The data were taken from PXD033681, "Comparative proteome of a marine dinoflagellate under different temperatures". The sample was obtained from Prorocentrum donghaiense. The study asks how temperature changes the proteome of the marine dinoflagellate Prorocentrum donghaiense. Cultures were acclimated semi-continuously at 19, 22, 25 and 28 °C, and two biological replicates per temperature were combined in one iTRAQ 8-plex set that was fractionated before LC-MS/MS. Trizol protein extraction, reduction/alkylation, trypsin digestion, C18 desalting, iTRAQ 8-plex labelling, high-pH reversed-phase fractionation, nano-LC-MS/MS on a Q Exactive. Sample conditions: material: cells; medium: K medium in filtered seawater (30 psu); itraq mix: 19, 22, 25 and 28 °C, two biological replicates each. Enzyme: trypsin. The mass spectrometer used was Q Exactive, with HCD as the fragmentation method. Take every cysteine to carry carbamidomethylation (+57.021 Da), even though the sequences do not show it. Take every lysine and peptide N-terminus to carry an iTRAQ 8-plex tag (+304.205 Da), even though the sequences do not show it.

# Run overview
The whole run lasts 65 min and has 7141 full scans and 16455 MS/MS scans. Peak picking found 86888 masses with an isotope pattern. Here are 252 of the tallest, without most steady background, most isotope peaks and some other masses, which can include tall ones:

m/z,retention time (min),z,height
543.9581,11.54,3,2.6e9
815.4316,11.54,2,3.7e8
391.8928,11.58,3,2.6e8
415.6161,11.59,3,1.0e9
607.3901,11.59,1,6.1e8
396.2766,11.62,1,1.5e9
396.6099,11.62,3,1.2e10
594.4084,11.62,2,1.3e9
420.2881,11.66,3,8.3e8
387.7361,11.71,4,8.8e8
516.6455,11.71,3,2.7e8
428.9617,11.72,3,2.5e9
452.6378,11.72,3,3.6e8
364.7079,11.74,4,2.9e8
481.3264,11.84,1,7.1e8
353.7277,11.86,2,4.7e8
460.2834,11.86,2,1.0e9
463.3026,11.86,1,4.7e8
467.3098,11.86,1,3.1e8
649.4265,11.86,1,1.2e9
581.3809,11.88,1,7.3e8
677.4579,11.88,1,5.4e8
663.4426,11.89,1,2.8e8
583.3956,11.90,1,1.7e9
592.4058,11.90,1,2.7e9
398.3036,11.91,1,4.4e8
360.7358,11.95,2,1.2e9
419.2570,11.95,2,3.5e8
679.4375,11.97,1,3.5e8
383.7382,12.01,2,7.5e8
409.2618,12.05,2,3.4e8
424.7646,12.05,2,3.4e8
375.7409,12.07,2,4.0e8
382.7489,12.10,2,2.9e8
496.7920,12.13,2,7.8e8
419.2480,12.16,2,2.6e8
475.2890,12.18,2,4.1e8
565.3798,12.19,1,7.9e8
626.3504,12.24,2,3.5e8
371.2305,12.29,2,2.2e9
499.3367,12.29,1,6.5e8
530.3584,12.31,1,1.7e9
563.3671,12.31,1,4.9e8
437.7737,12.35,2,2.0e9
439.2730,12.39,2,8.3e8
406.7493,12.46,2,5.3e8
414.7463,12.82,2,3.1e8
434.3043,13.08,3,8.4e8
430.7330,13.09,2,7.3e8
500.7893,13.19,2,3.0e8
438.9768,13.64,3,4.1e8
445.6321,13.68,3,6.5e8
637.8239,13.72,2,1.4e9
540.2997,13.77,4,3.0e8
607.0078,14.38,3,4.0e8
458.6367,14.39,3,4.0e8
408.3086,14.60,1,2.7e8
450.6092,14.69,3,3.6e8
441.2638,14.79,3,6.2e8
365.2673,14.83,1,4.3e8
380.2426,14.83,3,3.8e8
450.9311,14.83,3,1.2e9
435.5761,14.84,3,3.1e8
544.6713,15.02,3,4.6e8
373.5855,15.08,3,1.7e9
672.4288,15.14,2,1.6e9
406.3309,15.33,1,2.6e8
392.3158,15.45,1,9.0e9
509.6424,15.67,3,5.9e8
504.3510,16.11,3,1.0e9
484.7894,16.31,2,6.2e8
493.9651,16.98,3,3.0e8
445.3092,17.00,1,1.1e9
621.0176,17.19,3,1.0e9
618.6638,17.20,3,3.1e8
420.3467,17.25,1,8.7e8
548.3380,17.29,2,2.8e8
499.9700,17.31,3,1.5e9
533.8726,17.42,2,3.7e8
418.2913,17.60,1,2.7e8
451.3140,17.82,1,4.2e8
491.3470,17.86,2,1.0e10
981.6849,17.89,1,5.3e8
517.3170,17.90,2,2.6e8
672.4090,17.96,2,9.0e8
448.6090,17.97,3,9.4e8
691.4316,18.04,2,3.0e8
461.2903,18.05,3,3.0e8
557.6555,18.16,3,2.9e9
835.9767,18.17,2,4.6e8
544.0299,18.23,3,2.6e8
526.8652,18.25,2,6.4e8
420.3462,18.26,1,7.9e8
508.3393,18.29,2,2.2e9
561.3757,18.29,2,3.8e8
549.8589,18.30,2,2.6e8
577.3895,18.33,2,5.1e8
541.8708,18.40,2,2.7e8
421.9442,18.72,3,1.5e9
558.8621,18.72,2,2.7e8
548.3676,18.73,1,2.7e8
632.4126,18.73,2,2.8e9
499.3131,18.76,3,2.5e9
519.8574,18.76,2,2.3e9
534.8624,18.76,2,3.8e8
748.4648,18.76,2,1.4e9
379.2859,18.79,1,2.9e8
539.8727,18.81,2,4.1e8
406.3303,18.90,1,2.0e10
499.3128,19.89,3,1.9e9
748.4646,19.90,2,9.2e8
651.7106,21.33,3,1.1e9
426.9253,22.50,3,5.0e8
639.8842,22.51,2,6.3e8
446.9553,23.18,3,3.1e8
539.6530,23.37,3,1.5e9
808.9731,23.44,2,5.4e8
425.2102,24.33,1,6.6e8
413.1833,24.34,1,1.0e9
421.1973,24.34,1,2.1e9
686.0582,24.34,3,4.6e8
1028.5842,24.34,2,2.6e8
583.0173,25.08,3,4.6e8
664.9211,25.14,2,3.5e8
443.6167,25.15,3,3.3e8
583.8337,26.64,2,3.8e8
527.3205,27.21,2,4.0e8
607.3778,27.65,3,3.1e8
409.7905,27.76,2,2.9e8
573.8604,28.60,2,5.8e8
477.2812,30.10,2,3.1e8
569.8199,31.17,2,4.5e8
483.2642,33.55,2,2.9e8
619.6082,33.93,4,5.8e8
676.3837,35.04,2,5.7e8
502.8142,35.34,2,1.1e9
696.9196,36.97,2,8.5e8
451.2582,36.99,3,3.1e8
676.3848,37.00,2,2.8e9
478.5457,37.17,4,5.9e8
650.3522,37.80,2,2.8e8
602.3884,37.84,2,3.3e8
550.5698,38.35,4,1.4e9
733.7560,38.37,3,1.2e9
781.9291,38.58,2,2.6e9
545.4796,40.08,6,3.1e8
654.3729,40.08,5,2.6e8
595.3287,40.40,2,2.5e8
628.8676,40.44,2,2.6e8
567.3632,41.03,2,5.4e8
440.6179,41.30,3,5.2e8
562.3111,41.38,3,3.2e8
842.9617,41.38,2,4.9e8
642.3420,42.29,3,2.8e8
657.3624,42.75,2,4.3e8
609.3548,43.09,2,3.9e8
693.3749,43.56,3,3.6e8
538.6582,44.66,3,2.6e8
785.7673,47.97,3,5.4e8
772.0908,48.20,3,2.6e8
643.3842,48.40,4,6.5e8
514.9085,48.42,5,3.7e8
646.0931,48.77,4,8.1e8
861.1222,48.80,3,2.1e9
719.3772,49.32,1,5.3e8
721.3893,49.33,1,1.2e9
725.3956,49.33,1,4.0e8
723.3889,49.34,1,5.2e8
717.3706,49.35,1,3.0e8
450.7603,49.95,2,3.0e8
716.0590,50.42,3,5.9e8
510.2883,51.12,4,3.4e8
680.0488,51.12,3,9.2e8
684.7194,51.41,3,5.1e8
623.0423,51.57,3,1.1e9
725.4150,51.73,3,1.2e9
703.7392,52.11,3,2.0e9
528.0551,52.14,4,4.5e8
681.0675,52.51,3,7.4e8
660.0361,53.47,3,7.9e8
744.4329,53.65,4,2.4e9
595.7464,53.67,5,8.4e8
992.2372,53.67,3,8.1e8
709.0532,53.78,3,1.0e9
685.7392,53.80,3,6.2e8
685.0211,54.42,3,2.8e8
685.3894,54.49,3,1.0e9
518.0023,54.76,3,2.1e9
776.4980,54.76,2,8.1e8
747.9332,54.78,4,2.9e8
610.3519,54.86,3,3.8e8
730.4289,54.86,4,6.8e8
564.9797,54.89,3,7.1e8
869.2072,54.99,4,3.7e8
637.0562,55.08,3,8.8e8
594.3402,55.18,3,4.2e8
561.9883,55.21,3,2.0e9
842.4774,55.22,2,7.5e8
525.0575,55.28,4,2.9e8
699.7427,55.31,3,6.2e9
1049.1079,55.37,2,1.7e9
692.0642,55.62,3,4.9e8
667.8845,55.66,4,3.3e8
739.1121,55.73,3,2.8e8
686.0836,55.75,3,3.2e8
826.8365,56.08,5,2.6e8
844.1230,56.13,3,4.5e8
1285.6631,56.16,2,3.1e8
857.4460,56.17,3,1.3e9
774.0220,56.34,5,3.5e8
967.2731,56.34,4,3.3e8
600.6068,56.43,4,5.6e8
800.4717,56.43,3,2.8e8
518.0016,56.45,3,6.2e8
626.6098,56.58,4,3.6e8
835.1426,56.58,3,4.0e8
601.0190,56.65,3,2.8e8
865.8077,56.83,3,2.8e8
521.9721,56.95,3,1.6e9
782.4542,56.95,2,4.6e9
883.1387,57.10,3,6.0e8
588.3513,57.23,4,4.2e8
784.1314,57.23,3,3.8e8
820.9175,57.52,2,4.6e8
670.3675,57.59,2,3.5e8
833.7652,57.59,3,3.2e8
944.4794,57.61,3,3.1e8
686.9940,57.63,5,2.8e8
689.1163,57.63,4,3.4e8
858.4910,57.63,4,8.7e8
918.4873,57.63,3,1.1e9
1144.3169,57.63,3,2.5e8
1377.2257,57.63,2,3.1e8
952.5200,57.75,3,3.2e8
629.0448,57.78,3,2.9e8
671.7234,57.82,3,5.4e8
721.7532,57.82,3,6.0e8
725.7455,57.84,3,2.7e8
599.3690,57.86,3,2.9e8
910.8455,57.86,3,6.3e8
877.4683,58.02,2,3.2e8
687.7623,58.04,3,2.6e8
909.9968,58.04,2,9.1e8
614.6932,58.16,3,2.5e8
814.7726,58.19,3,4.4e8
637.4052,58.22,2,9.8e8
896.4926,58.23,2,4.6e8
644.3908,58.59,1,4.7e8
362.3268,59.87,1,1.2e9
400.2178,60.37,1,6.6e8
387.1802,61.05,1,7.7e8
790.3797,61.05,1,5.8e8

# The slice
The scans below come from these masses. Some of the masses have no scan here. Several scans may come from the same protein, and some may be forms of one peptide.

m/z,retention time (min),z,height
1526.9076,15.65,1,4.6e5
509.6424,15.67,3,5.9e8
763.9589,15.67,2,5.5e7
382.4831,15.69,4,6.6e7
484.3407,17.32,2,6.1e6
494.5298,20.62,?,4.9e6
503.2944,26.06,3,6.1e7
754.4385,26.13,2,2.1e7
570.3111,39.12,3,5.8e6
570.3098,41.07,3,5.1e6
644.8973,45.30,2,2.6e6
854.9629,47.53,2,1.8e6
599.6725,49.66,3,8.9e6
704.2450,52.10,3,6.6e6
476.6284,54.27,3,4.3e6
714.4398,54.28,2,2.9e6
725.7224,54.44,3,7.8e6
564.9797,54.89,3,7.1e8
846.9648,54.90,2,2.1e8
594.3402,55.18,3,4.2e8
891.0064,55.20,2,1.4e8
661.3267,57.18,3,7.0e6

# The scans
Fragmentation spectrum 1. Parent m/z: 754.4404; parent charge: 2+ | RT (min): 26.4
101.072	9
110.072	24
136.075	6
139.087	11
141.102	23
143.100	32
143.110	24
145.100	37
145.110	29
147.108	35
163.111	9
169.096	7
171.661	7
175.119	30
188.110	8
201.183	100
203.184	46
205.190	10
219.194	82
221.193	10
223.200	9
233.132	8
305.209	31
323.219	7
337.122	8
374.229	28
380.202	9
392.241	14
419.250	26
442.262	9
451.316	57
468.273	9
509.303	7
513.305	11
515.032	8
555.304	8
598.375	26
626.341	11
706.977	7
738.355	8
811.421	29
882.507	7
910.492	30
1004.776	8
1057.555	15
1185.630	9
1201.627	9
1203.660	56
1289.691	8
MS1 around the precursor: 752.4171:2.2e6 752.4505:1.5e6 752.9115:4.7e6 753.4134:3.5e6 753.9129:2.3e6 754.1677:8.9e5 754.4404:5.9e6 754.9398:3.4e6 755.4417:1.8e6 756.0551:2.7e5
Assignment: SYAQGVFK
Chance of being right: 85%
Not ruled out: -
Assignments:
451.316,y1
305.209,intact tag
910.492,b6
811.421,b5
1057.555,b7
392.241,b1
626.341,b3
101.072,Imm-Q
555.304,b2
136.075,Imm-Y

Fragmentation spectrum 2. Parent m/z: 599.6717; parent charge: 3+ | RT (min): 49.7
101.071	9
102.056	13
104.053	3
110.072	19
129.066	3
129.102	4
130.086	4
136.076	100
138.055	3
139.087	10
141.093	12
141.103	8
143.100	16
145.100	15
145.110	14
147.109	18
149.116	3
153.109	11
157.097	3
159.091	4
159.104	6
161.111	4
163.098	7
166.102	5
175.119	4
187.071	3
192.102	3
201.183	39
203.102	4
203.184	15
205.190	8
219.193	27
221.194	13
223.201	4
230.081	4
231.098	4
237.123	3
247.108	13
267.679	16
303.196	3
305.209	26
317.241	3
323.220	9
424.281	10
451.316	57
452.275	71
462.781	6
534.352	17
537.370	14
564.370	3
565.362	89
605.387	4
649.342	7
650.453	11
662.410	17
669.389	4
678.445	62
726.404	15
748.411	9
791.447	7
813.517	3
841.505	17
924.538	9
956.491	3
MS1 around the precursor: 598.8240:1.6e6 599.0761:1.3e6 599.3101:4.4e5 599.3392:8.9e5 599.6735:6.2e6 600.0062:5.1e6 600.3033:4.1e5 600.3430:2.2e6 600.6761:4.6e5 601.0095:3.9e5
Assignment: FLIYTEGAM[Oxidation]K
Chance of being right: 99%
Not ruled out: -
Assignments:
136.076,Imm-Y
565.362,b2
452.275,b1
678.445,b3
451.316,y1
305.209,intact tag
534.352,y2-CH4SO
662.410,y4-CH4SO
841.505,b4
726.404,y4
537.370,a2
102.056,Imm-E
650.453,a3
424.281,a1
101.071,internal GA-CO
924.538,b5-H2O
791.447,y5-CH4SO
231.098,internal TE
669.389,y3
605.387,y3-CH4SO
203.102,internal TE-CO
956.491,y6
129.066,internal GA
187.071,internal EG
813.517,a4
104.053,Imm-M

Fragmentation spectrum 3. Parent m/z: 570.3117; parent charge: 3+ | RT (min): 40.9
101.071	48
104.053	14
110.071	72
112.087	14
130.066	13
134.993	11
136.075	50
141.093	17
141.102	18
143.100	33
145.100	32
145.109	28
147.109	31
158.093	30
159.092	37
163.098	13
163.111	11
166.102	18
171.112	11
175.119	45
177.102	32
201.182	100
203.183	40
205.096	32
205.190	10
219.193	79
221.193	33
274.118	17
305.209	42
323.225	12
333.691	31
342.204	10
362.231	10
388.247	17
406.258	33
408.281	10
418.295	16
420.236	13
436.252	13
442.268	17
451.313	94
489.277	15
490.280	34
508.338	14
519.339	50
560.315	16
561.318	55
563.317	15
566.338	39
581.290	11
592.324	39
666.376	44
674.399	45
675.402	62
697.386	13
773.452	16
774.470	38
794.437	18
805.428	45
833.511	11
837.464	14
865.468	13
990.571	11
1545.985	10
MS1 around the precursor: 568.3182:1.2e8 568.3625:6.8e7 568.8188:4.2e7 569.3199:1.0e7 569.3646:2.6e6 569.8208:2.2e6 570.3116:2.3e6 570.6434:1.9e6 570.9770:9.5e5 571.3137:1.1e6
Assignment: TLM[Oxidation]QAFMDK
Chance of being right: 99%
Not ruled out: -
Assignments:
451.313,y1
519.339,b2
101.071,Imm-Q
666.376,b3
305.209,intact tag
566.338,y2
406.258,b1
794.437,b4
104.053,Imm-M
697.386,y3
865.468,b5

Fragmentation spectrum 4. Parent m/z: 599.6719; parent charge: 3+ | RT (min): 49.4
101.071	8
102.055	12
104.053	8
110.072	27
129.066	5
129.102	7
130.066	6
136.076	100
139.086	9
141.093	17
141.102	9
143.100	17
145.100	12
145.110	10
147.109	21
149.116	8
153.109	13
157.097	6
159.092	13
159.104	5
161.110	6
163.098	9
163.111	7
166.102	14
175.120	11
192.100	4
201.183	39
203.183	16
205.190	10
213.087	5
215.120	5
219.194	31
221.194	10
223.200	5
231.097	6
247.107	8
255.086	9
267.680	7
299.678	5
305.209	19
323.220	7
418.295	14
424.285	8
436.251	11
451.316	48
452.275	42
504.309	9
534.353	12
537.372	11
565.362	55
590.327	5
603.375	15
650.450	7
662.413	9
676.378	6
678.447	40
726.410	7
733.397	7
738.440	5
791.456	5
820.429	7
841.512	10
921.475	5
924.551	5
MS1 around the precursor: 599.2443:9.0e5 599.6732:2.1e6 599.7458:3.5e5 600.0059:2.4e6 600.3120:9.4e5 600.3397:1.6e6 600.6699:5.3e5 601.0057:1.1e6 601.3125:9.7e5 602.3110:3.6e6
The same precursor as scan 2 and at about the same time. Recurring here: scan 2's b1, b2, b3, b4, y1 and y4.
Assignment: FLIYTEGAM[Oxidation]K
Chance of being right: 99%
Not ruled out: -
Assignments:
136.076,Imm-Y
565.362,b2
451.316,y1
452.275,b1
678.447,b3
305.209,intact tag
102.055,Imm-E
534.353,y2-CH4SO
537.372,a2
841.512,b4
662.413,y4-CH4SO
424.285,a1
104.053,Imm-M
267.680,y2-CH4SO^2
726.410,y4
650.450,a3
299.678,y2^2
791.456,y5-CH4SO
924.551,b5-H2O

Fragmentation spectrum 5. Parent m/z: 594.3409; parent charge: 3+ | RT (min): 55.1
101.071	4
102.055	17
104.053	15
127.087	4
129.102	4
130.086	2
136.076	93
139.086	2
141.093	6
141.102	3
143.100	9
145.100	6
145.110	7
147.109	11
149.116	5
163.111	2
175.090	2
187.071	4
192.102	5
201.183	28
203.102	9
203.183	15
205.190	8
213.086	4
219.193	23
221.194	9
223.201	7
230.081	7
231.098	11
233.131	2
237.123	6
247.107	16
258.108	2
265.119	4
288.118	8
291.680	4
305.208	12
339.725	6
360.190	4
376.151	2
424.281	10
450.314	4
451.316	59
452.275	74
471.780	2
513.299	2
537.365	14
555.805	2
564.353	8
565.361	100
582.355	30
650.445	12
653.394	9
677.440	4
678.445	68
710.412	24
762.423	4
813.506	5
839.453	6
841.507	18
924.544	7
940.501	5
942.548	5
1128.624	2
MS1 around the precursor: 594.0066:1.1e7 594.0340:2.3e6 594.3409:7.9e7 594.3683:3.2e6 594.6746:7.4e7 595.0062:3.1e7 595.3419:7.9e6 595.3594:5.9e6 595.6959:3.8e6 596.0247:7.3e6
Against scan 2, the neutral mass is about 15.99 Da lighter. The peaks in common include that scan's b1, b2, b3, b4 and y1. Shifted by that mass: that scan's y3 to 653.394, y4 to 710.412, y6 to 940.501.
Assignment: FLIYTEGAMK
Chance of being right: 99%
Not ruled out: -
Assignments:
565.361,b2
136.076,Imm-Y
452.275,b1
678.445,b3
451.316,y1
582.355,y2
710.412,y4
841.507,b4
102.055,Imm-E
247.107,internal YT-H2O
104.053,Imm-M
537.365,a2
650.445,a3
231.098,internal TE
424.281,a1
203.102,internal TE-CO
653.394,y3
288.118,internal TEG
924.544,b5-H2O
237.123,internal YT-CO
839.453,y5
940.501,y6
942.548,b5
187.071,internal EG
213.086,internal TE-H2O
265.119,internal YT
291.680,y2^2
1128.624,b7
258.108,internal EGA

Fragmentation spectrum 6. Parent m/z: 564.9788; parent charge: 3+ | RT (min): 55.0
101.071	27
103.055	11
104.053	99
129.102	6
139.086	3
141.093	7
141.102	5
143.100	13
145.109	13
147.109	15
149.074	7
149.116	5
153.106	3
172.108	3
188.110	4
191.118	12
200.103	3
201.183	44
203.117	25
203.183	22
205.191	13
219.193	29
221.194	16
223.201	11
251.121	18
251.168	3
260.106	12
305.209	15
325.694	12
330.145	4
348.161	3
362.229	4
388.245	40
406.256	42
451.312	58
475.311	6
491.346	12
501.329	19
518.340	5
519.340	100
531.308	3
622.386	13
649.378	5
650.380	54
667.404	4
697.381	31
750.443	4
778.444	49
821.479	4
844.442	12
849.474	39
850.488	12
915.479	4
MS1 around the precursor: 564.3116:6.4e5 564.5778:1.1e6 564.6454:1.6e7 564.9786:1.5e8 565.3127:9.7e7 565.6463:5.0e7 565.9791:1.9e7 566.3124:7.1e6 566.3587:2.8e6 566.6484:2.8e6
Compared with scan 3, the neutral mass is about 16.00 Da lighter. Shared peaks include that scan's b1, b2, y1 and y3. Moved by the same mass: that scan's b3 to 650.380, b4 to 778.444, b5 to 849.474.
Assignment: TLMQAFMDK
Chance of being right: 99%
Not ruled out: -
Assignments:
519.340,b2
104.053,Imm-M
451.312,y1
650.380,b3
778.444,b4
406.256,b1
849.474,b5
697.381,y3
101.071,Imm-Q
501.329,b2-H2O
305.209,intact tag
622.386,a3
260.106,internal MQ
491.346,a2
844.442,y4
821.479,a5
915.479,y5
750.443,a4
200.103,internal QA
172.108,internal QA-CO

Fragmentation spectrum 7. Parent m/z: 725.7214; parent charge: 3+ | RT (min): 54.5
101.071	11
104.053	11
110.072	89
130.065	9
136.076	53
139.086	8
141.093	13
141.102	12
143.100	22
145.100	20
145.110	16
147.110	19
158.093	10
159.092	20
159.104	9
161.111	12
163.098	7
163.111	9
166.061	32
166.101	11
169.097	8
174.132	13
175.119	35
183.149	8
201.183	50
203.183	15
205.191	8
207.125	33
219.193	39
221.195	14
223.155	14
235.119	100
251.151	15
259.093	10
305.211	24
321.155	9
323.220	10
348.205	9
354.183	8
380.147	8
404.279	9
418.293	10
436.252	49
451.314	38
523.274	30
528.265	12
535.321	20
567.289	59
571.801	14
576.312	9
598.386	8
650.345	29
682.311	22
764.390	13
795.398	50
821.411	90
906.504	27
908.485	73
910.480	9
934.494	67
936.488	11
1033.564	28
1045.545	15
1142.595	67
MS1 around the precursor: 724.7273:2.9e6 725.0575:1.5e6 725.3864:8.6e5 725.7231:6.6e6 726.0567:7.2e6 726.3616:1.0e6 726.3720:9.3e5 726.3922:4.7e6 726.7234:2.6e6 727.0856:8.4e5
Assignment: MVDGGGLVPHLLDTQYR
Chance of being right: 99%
Not ruled out: -
Assignments:
235.119,internal PH
821.411,b6
110.072,Imm-H
908.485,y7
1142.595,y9
934.494,b7
567.289,y4
136.076,Imm-Y
795.398,y6
436.252,b1
175.119,y1
207.125,internal PH-CO
523.274,y8^2
650.345,b3
1033.564,b8
906.504,a7
305.211,intact tag
682.311,y5
535.321,b2
1045.545,y8
251.151,internal HL
223.155,internal HL-CO
571.801,y9^2
764.390,b5
101.071,Imm-Q
104.053,Imm-M
158.093,y1-NH3
910.480,b15-H2O^2
576.312,internal PHLLD
348.205,internal PHL
321.155,y2-NH3

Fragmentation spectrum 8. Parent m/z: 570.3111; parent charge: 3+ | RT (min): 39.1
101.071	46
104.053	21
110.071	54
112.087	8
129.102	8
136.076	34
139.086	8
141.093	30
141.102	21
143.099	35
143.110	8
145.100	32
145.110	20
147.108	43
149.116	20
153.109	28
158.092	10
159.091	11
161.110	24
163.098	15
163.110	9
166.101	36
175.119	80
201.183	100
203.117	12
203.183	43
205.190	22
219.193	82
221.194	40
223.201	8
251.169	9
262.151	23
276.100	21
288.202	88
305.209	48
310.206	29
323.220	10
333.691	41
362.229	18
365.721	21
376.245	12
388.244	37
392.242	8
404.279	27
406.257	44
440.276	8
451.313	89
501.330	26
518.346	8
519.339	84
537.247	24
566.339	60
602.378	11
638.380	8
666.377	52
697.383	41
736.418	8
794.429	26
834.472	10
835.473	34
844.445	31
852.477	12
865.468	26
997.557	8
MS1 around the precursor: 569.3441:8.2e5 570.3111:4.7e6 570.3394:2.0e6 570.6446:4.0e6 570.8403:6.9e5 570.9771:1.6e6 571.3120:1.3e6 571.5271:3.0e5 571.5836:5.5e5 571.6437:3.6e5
The same precursor as scan 3, but 2 min earlier. Recurring here: that scan's b1, b2, b3, b4, b5, y1, y2 and y3.
Assignment: TLM[Oxidation]QAFMDK
Chance of being right: 99%
Not ruled out: -
Assignments:
451.313,y1
519.339,b2
566.339,y2
666.377,b3
305.209,intact tag
101.071,Imm-Q
406.257,b1
697.383,y3
844.445,y4
501.330,b2-H2O
794.429,b4
865.468,b5
104.053,Imm-M
602.378,b3-CH4SO
638.380,a3

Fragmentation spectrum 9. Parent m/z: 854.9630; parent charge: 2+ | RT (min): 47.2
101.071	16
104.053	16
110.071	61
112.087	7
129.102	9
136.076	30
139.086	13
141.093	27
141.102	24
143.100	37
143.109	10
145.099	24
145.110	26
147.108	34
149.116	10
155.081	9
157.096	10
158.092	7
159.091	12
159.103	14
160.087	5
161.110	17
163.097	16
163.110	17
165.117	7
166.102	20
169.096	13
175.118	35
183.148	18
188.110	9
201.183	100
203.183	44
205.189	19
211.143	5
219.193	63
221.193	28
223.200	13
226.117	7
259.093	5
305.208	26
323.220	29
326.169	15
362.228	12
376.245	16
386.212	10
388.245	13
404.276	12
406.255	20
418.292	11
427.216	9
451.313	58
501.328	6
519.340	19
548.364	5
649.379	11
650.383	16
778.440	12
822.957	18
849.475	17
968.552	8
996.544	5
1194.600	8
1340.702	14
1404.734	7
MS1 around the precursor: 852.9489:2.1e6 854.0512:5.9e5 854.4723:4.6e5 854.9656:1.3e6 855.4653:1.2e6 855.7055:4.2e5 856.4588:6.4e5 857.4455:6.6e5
Same neutral mass as scan 8, in a different charge state, but 8 min later. A modification may sit on another residue here, which would move the fragments between the two sites. Recurring here: scan 8's b1, b2 and y1.
Assignment: TLMQAFM[Oxidation]DK
Chance of being right: 90%
Not ruled out: -
Assignments:
451.313,y1
305.208,intact tag
406.255,b1
519.340,b2
822.957,p-CH4SO^2
849.475,b5
650.383,b3
104.053,Imm-M
101.071,Imm-Q
778.440,b4
649.379,y3-CH4SO
968.552,a6
1194.600,b8-CH4SO
501.328,b2-H2O
996.544,b6

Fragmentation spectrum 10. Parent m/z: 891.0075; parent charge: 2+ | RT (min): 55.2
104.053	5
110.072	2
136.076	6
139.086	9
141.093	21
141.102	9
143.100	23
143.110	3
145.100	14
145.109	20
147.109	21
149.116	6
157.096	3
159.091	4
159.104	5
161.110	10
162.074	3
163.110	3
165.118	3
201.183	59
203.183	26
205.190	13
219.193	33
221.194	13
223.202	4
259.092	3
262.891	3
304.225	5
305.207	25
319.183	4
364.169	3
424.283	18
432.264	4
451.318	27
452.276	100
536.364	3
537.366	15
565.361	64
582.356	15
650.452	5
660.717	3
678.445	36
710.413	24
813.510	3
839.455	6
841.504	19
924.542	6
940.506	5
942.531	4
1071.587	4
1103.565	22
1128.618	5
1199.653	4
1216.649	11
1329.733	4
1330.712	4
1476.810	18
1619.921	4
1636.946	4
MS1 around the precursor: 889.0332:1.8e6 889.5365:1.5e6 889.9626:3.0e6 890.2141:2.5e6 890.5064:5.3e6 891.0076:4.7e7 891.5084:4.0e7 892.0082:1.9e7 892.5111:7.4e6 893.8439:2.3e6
Same neutral mass as scan 5, in a different charge state and at about the same time. The peaks in common include that scan's b3, b4, b7, y1, y2, y4, y5 and y6.
Assignment: FLIYTEGAMK
Chance of being right: 99%
Not ruled out: -
Assignments:
452.276,b1
565.361,b2
678.445,b3
451.318,y1
710.413,y4
1103.565,y7
841.504,b4
424.283,a1
537.366,a2
582.356,y2
1216.649,y8
136.076,Imm-Y
839.455,y5
924.542,b5-H2O
940.506,y6
104.053,Imm-M
1128.618,b7
650.452,a3
1071.587,b6
1329.733,y9
1199.653,b8
813.510,a4

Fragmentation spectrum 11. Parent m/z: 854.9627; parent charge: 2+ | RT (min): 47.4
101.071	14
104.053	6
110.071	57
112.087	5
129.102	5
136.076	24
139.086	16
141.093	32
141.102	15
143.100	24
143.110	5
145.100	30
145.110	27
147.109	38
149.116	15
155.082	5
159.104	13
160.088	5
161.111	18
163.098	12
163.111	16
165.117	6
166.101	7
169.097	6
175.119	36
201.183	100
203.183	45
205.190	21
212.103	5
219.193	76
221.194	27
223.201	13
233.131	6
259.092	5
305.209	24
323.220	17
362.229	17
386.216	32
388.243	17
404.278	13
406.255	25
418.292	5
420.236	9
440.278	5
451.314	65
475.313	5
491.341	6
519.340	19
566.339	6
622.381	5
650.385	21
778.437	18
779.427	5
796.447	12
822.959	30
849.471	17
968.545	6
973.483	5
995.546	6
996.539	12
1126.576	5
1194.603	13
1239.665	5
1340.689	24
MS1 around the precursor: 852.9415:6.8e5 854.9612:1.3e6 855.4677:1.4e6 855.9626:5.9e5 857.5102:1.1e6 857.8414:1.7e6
Same precursor as scan 9 and at about the same time. Recurring here: scan 9's b1, b2, b3, b4, b5, b6 and y1.
Assignment: TLMQAFM[Oxidation]DK
Chance of being right: 99%
Not ruled out: -
Assignments:
451.314,y1
822.959,p-CH4SO^2
406.255,b1
305.209,intact tag
650.385,b3
519.340,b2
778.437,b4
849.471,b5
101.071,Imm-Q
1194.603,b8-CH4SO
796.447,y4-CH4SO
996.539,b6
968.545,a6
104.053,Imm-M
566.339,y2
491.341,a2
622.381,a3
1126.576,y7-CH4SO
1239.665,y8-CH4SO

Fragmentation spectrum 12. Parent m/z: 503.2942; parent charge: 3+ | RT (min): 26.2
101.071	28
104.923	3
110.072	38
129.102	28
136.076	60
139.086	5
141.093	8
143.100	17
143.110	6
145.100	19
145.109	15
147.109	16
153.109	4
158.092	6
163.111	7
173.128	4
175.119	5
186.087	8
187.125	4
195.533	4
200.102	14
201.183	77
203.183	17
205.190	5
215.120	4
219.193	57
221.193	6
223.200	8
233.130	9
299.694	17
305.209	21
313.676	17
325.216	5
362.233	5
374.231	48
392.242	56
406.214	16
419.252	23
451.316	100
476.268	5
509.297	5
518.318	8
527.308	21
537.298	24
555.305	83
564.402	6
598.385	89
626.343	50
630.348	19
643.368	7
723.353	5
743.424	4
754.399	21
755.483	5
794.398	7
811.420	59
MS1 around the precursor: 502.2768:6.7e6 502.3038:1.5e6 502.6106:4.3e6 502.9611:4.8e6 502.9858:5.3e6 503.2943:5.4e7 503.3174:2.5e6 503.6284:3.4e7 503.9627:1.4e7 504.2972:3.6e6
The same neutral mass as scan 1, in a different charge state and at about the same time. The peaks in common include scan 1's b1, b2, b3, b5 and y1.
Assignment: SYAQGVFK
Chance of being right: 98%
Not ruled out: -
Assignments:
451.316,y1
598.385,y2
555.305,b2
136.076,Imm-Y
811.420,b5
392.242,b1
626.343,b3
101.071,Imm-Q
537.298,b2-H2O
305.209,intact tag
527.308,a2
754.399,b4
299.694,y2^2
200.102,internal AQ
186.087,internal QG
794.398,b5-NH3
158.092,internal QG-CO

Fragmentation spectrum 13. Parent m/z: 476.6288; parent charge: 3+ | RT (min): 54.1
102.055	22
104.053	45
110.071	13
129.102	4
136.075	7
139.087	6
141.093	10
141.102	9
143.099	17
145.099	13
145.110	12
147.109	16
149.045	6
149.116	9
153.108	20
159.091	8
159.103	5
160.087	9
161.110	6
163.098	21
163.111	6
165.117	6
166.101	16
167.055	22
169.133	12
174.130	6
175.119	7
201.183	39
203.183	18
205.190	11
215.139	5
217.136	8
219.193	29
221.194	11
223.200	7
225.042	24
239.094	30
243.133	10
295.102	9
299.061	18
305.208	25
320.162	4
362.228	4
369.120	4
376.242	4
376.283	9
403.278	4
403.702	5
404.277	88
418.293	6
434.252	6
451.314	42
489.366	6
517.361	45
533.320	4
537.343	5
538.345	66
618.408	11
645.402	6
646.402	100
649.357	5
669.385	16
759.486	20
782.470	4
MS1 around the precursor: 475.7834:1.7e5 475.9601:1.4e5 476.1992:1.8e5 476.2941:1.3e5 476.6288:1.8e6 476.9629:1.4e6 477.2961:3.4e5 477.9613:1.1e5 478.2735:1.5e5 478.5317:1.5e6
Assignment: VLELMSK
Chance of being right: 98%
Not ruled out: -
Assignments:
646.402,b3
404.277,b1
538.345,y2
517.361,b2
104.053,Imm-M
451.314,y1
305.208,intact tag
102.055,Imm-E
759.486,b4
669.385,y3
618.408,a3
243.133,internal LE
376.283,a1
489.366,a2
215.139,internal LE-CO
782.470,y4

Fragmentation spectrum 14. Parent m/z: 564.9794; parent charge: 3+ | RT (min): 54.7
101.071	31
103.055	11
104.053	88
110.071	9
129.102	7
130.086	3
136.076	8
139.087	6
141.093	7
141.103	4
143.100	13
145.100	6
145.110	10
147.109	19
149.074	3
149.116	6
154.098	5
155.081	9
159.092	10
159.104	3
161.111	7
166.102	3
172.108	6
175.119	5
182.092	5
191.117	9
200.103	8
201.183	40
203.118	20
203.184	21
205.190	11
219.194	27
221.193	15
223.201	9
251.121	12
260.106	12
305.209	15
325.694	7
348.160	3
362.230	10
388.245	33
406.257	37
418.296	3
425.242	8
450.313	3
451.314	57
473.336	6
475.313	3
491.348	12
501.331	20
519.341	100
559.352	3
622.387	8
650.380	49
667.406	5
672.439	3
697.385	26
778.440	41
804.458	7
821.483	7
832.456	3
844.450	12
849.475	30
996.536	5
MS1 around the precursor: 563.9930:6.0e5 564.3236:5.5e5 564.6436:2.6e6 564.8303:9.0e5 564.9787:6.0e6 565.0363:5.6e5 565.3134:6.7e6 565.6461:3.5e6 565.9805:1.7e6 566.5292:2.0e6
The same precursor as scan 6 and at about the same time. Shared peaks include that scan's b1, b2, b3, b4, b5, y1, y3 and y4.
Assignment: TLMQAFMDK
Chance of being right: 99%
Not ruled out: -
Assignments:
519.341,b2
104.053,Imm-M
451.314,y1
650.380,b3
778.440,b4
406.257,b1
101.071,Imm-Q
849.475,b5
697.385,y3
501.331,b2-H2O
305.209,intact tag
491.348,a2
260.106,internal MQ
844.450,y4
200.103,internal QA
622.387,a3
821.483,a5
172.108,internal QA-CO
996.536,b6
832.456,b5-NH3

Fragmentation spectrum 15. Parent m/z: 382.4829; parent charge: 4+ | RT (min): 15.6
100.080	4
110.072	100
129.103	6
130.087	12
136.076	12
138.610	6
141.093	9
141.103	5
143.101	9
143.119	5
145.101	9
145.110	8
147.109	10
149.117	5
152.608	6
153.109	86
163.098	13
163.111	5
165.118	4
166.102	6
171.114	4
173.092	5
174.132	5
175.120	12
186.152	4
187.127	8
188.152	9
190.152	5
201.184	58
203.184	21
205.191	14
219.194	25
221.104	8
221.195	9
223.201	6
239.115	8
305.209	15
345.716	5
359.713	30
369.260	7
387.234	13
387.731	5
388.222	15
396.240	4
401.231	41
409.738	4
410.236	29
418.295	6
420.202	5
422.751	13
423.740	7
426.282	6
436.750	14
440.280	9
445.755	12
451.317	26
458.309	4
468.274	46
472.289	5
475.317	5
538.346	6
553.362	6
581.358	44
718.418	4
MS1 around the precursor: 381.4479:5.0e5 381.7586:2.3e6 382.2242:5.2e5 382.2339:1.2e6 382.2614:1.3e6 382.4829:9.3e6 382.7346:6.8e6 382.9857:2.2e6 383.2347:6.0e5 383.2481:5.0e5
Assignment: YIHTAVSK
Chance of being right: 99%
Not ruled out: -
Assignments:
110.072,Imm-H
468.274,b1
581.358,b2
401.231,b4-H2O^2
359.713,b3^2
410.236,b4^2
451.317,y1
305.209,intact tag
436.750,b5-H2O^2
445.755,b5^2
136.076,Imm-Y
440.280,a1
239.115,internal HT
221.104,internal HT-H2O
553.362,a2
538.346,y2
173.092,internal TA
143.119,internal AV-CO
718.418,b3
171.114,internal AV

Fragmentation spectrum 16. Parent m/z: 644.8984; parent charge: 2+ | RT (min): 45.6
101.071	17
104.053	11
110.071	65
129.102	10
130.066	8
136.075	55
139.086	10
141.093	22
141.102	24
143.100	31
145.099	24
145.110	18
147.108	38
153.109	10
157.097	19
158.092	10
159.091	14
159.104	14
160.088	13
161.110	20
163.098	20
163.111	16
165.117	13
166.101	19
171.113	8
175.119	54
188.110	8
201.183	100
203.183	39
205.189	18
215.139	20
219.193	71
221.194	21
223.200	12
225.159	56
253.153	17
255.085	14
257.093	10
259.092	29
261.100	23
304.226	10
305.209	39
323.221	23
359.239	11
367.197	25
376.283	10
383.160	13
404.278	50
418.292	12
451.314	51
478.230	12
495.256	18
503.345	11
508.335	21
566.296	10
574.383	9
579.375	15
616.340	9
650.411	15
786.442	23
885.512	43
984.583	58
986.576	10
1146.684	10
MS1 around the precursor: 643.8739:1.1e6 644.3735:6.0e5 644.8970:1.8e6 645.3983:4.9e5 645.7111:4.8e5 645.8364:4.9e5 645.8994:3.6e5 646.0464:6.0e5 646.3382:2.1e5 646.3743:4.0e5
Assignment: VVAVQEALR
Chance of being right: 75%
Not ruled out: -
Assignments:
175.119,y1
404.278,b1
885.512,y8
305.209,intact tag
786.442,y7
101.071,Imm-Q
503.345,b2
359.239,y3
158.092,y1-NH3
376.283,a1
616.340,y5
574.383,b3

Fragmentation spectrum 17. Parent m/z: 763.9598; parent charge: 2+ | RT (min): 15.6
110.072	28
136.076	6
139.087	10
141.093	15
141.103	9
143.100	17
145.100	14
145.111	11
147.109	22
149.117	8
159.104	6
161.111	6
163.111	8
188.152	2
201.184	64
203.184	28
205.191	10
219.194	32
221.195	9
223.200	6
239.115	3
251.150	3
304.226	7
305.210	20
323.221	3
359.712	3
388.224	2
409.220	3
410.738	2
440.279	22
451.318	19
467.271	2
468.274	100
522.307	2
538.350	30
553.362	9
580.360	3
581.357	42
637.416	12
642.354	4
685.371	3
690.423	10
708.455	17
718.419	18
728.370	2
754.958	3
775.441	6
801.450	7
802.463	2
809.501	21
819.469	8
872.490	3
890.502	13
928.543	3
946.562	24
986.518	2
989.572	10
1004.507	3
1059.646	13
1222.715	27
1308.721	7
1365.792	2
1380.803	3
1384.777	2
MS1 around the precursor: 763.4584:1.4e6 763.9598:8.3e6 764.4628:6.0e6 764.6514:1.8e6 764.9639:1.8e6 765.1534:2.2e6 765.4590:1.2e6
Same neutral mass as scan 15, in a different charge state and at about the same time. Shared peaks include scan 15's b1, b2, b3, y1 and y2.
Assignment: YIHTAVSK
Chance of being right: 99%
Not ruled out: -
Assignments:
468.274,b1
581.357,b2
538.350,y2
110.072,Imm-H
946.562,y6
440.279,a1
809.501,y5
305.210,intact tag
451.318,y1
718.419,b3
708.455,y4
890.502,b5
1059.646,y7
637.416,y3
690.423,a3
989.572,b6
553.362,a2
819.469,b4
801.450,b4-H2O
136.076,Imm-Y
251.150,internal IH
239.115,internal HT
409.220,internal HTAV
872.490,b5-H2O
754.958,p-H2O^2
928.543,y6-H2O

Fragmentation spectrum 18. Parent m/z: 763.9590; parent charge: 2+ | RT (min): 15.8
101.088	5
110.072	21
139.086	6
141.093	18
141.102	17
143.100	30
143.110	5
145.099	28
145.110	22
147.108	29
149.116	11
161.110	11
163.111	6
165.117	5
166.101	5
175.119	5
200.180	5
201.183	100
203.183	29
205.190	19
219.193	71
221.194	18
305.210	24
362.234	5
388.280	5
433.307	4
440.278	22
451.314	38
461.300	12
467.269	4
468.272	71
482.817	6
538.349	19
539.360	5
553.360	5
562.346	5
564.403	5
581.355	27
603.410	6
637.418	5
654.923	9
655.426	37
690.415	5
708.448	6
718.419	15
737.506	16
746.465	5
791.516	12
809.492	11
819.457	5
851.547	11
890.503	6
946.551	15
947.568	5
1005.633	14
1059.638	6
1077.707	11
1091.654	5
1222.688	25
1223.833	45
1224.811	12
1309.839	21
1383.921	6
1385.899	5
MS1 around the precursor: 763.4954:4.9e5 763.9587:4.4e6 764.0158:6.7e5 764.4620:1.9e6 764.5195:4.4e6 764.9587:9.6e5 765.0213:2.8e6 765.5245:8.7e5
Same neutral mass as scan 15, in a different charge state and at about the same time. Recurring here: scan 15's b1, b2, b3, y1 and y2.
Assignment: YIHTAVSK
Chance of being right: 99%
Not ruled out: -
Assignments:
468.272,b1
451.314,y1
581.355,b2
305.210,intact tag
440.278,a1
110.072,Imm-H
538.349,y2
946.551,y6
718.419,b3
809.492,y5
1059.638,y7
708.448,y4
890.503,b5
690.415,a3
637.418,y3
553.360,a2
819.457,b4
433.307,y1-H2O

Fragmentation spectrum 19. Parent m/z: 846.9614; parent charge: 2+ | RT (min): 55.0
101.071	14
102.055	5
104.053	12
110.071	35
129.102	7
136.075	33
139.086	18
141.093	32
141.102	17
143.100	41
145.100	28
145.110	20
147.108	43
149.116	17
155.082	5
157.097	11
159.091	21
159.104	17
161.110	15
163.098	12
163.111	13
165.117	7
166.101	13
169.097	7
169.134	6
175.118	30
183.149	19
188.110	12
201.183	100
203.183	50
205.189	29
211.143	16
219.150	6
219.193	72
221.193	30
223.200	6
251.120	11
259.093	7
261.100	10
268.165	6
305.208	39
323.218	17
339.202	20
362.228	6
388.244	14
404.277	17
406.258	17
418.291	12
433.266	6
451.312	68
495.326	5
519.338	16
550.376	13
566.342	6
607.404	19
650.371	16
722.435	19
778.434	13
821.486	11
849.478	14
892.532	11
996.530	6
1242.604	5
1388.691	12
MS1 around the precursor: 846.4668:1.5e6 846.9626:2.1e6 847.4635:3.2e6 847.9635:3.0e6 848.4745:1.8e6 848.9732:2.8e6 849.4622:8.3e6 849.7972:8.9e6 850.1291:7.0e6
Same neutral mass as scan 6, at another charge and at about the same time. Shared peaks include that scan's b1, b2, b3, b4, b5 and y1.
Assignment: TLMQAFMDK
Chance of being right: 90%
Not ruled out: -
Assignments:
451.312,y1
305.208,intact tag
406.258,b1
519.338,b2
650.371,b3
849.478,b5
101.071,Imm-Q
778.434,b4
104.053,Imm-M
996.530,b6
566.342,y2
1242.604,b8

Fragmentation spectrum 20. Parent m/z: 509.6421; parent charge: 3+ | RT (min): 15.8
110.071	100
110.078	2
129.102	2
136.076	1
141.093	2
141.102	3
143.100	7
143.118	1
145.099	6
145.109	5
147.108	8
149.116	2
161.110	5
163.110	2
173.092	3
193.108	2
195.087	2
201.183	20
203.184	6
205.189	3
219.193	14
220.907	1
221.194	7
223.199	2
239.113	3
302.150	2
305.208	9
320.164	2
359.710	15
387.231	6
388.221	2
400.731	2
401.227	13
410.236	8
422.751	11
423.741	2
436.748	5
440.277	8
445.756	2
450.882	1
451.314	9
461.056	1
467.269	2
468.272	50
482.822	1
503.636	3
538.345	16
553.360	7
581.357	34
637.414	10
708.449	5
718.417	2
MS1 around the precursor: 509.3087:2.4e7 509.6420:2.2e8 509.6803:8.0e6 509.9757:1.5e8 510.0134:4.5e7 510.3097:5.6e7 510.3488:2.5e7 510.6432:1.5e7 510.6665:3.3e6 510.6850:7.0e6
Same neutral mass as scan 17, in a different charge state and at about the same time. The peaks in common include that scan's b1, b2, b3, y1, y2, y3 and y4.
Assignment: YIHTAVSK
Chance of being right: 99%
Not ruled out: -
Assignments:
110.071,Imm-H
468.272,b1
581.357,b2
538.345,y2
359.710,b3^2
401.227,b4-H2O^2
637.414,y3
451.314,y1
305.208,intact tag
410.236,b4^2
440.277,a1
553.360,a2
708.449,y4
436.748,b5-H2O^2
239.113,internal HT
503.636,p-H2O^3
173.092,internal TA
718.417,b3
445.756,b5^2
136.076,Imm-Y

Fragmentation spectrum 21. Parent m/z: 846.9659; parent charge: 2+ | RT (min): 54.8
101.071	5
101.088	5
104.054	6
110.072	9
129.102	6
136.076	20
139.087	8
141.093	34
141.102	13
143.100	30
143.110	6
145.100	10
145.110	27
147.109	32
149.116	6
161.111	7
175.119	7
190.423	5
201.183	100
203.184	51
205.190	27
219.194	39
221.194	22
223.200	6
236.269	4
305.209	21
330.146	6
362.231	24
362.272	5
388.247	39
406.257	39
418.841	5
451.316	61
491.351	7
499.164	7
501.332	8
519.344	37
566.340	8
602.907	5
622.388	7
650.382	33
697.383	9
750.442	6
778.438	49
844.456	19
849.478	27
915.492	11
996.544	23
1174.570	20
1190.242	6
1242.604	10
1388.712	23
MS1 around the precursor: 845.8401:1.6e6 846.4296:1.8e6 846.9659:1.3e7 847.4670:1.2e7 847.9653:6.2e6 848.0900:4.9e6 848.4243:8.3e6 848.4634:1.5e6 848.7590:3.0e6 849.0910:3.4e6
Same neutral mass as scan 14, at another charge and at about the same time. Recurring here: scan 14's b2, b3, b4, b5, b6, y1, y3 and y4.
Assignment: TLMQAFMDK
Chance of being right: 99%
Not ruled out: -
Assignments:
451.316,y1
778.438,b4
406.257,b1
519.344,b2
650.382,b3
849.478,b5
996.544,b6
305.209,intact tag
1174.570,y7
844.456,y4
915.492,y5
1242.604,b8
697.383,y3
566.340,y2
501.332,b2-H2O
622.388,a3
491.351,a2
104.054,Imm-M
750.442,a4
101.071,Imm-Q

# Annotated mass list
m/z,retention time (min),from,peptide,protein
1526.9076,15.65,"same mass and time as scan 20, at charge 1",YIHTAVSK,Large ribosomal subunit protein uL4 C-terminal domain-containing protein (A0ABN9WXH7)
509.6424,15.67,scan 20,YIHTAVSK,Large ribosomal subunit protein uL4 C-terminal domain-containing protein (A0ABN9WXH7)
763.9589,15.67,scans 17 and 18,YIHTAVSK,Large ribosomal subunit protein uL4 C-terminal domain-containing protein (A0ABN9WXH7)
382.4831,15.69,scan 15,YIHTAVSK,Large ribosomal subunit protein uL4 C-terminal domain-containing protein (A0ABN9WXH7)
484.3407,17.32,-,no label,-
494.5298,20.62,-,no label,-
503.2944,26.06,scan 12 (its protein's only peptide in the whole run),SYAQGVFK,EF-hand domain-containing protein (A0ABN9UB35) (rests on one peptide)
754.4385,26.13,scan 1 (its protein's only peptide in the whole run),SYAQGVFK,EF-hand domain-containing protein (A0ABN9UB35) (rests on one peptide)
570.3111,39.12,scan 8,TLM[Oxidation]QAFMDK,Large ribosomal subunit protein uL4 C-terminal domain-containing protein (A0ABN9WXH7)
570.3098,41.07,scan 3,TLM[Oxidation]QAFMDK,Large ribosomal subunit protein uL4 C-terminal domain-containing protein (A0ABN9WXH7)
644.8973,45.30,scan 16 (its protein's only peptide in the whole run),VVAVQEALR (uncertain),"Uncharacterized protein (A0ABN9V1Y1), if the peptide is right (rests on one peptide)"
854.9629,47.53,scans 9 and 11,TLMQAFM[Oxidation]DK,Large ribosomal subunit protein uL4 C-terminal domain-containing protein (A0ABN9WXH7)
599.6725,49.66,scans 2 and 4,FLIYTEGAM[Oxidation]K,Large ribosomal subunit protein uL4 C-terminal domain-containing protein (A0ABN9WXH7)
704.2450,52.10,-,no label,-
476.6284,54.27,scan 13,VLELMSK,Uncharacterized protein (A0ABN9TTR1)
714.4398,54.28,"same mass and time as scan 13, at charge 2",VLELMSK,Uncharacterized protein (A0ABN9TTR1)
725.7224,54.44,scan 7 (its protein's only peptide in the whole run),MVDGGGLVPHLLDTQYR,Uncharacterized protein (A0ABN9VH28) (rests on one peptide)
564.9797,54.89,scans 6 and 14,TLMQAFMDK,Large ribosomal subunit protein uL4 C-terminal domain-containing protein (A0ABN9WXH7)
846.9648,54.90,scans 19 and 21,TLMQAFMDK,Large ribosomal subunit protein uL4 C-terminal domain-containing protein (A0ABN9WXH7)
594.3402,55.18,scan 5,FLIYTEGAMK,Large ribosomal subunit protein uL4 C-terminal domain-containing protein (A0ABN9WXH7)
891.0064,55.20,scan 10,FLIYTEGAMK,Large ribosomal subunit protein uL4 C-terminal domain-containing protein (A0ABN9WXH7)
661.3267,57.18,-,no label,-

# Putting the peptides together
- Scans 2, 3, 4, 5, 6, 8, 9, 10, 11, 14, 15, 17, 18, 19, 20 and 21: 3 peptides of Large ribosomal subunit protein uL4 C-terminal domain-containing protein (PCOR1329_LOCUS70599, A0ABN9WXH7, Prorocentrum cordatum). These scans cover residues 40-47, 250-259 and 381-389 of its 410 residues.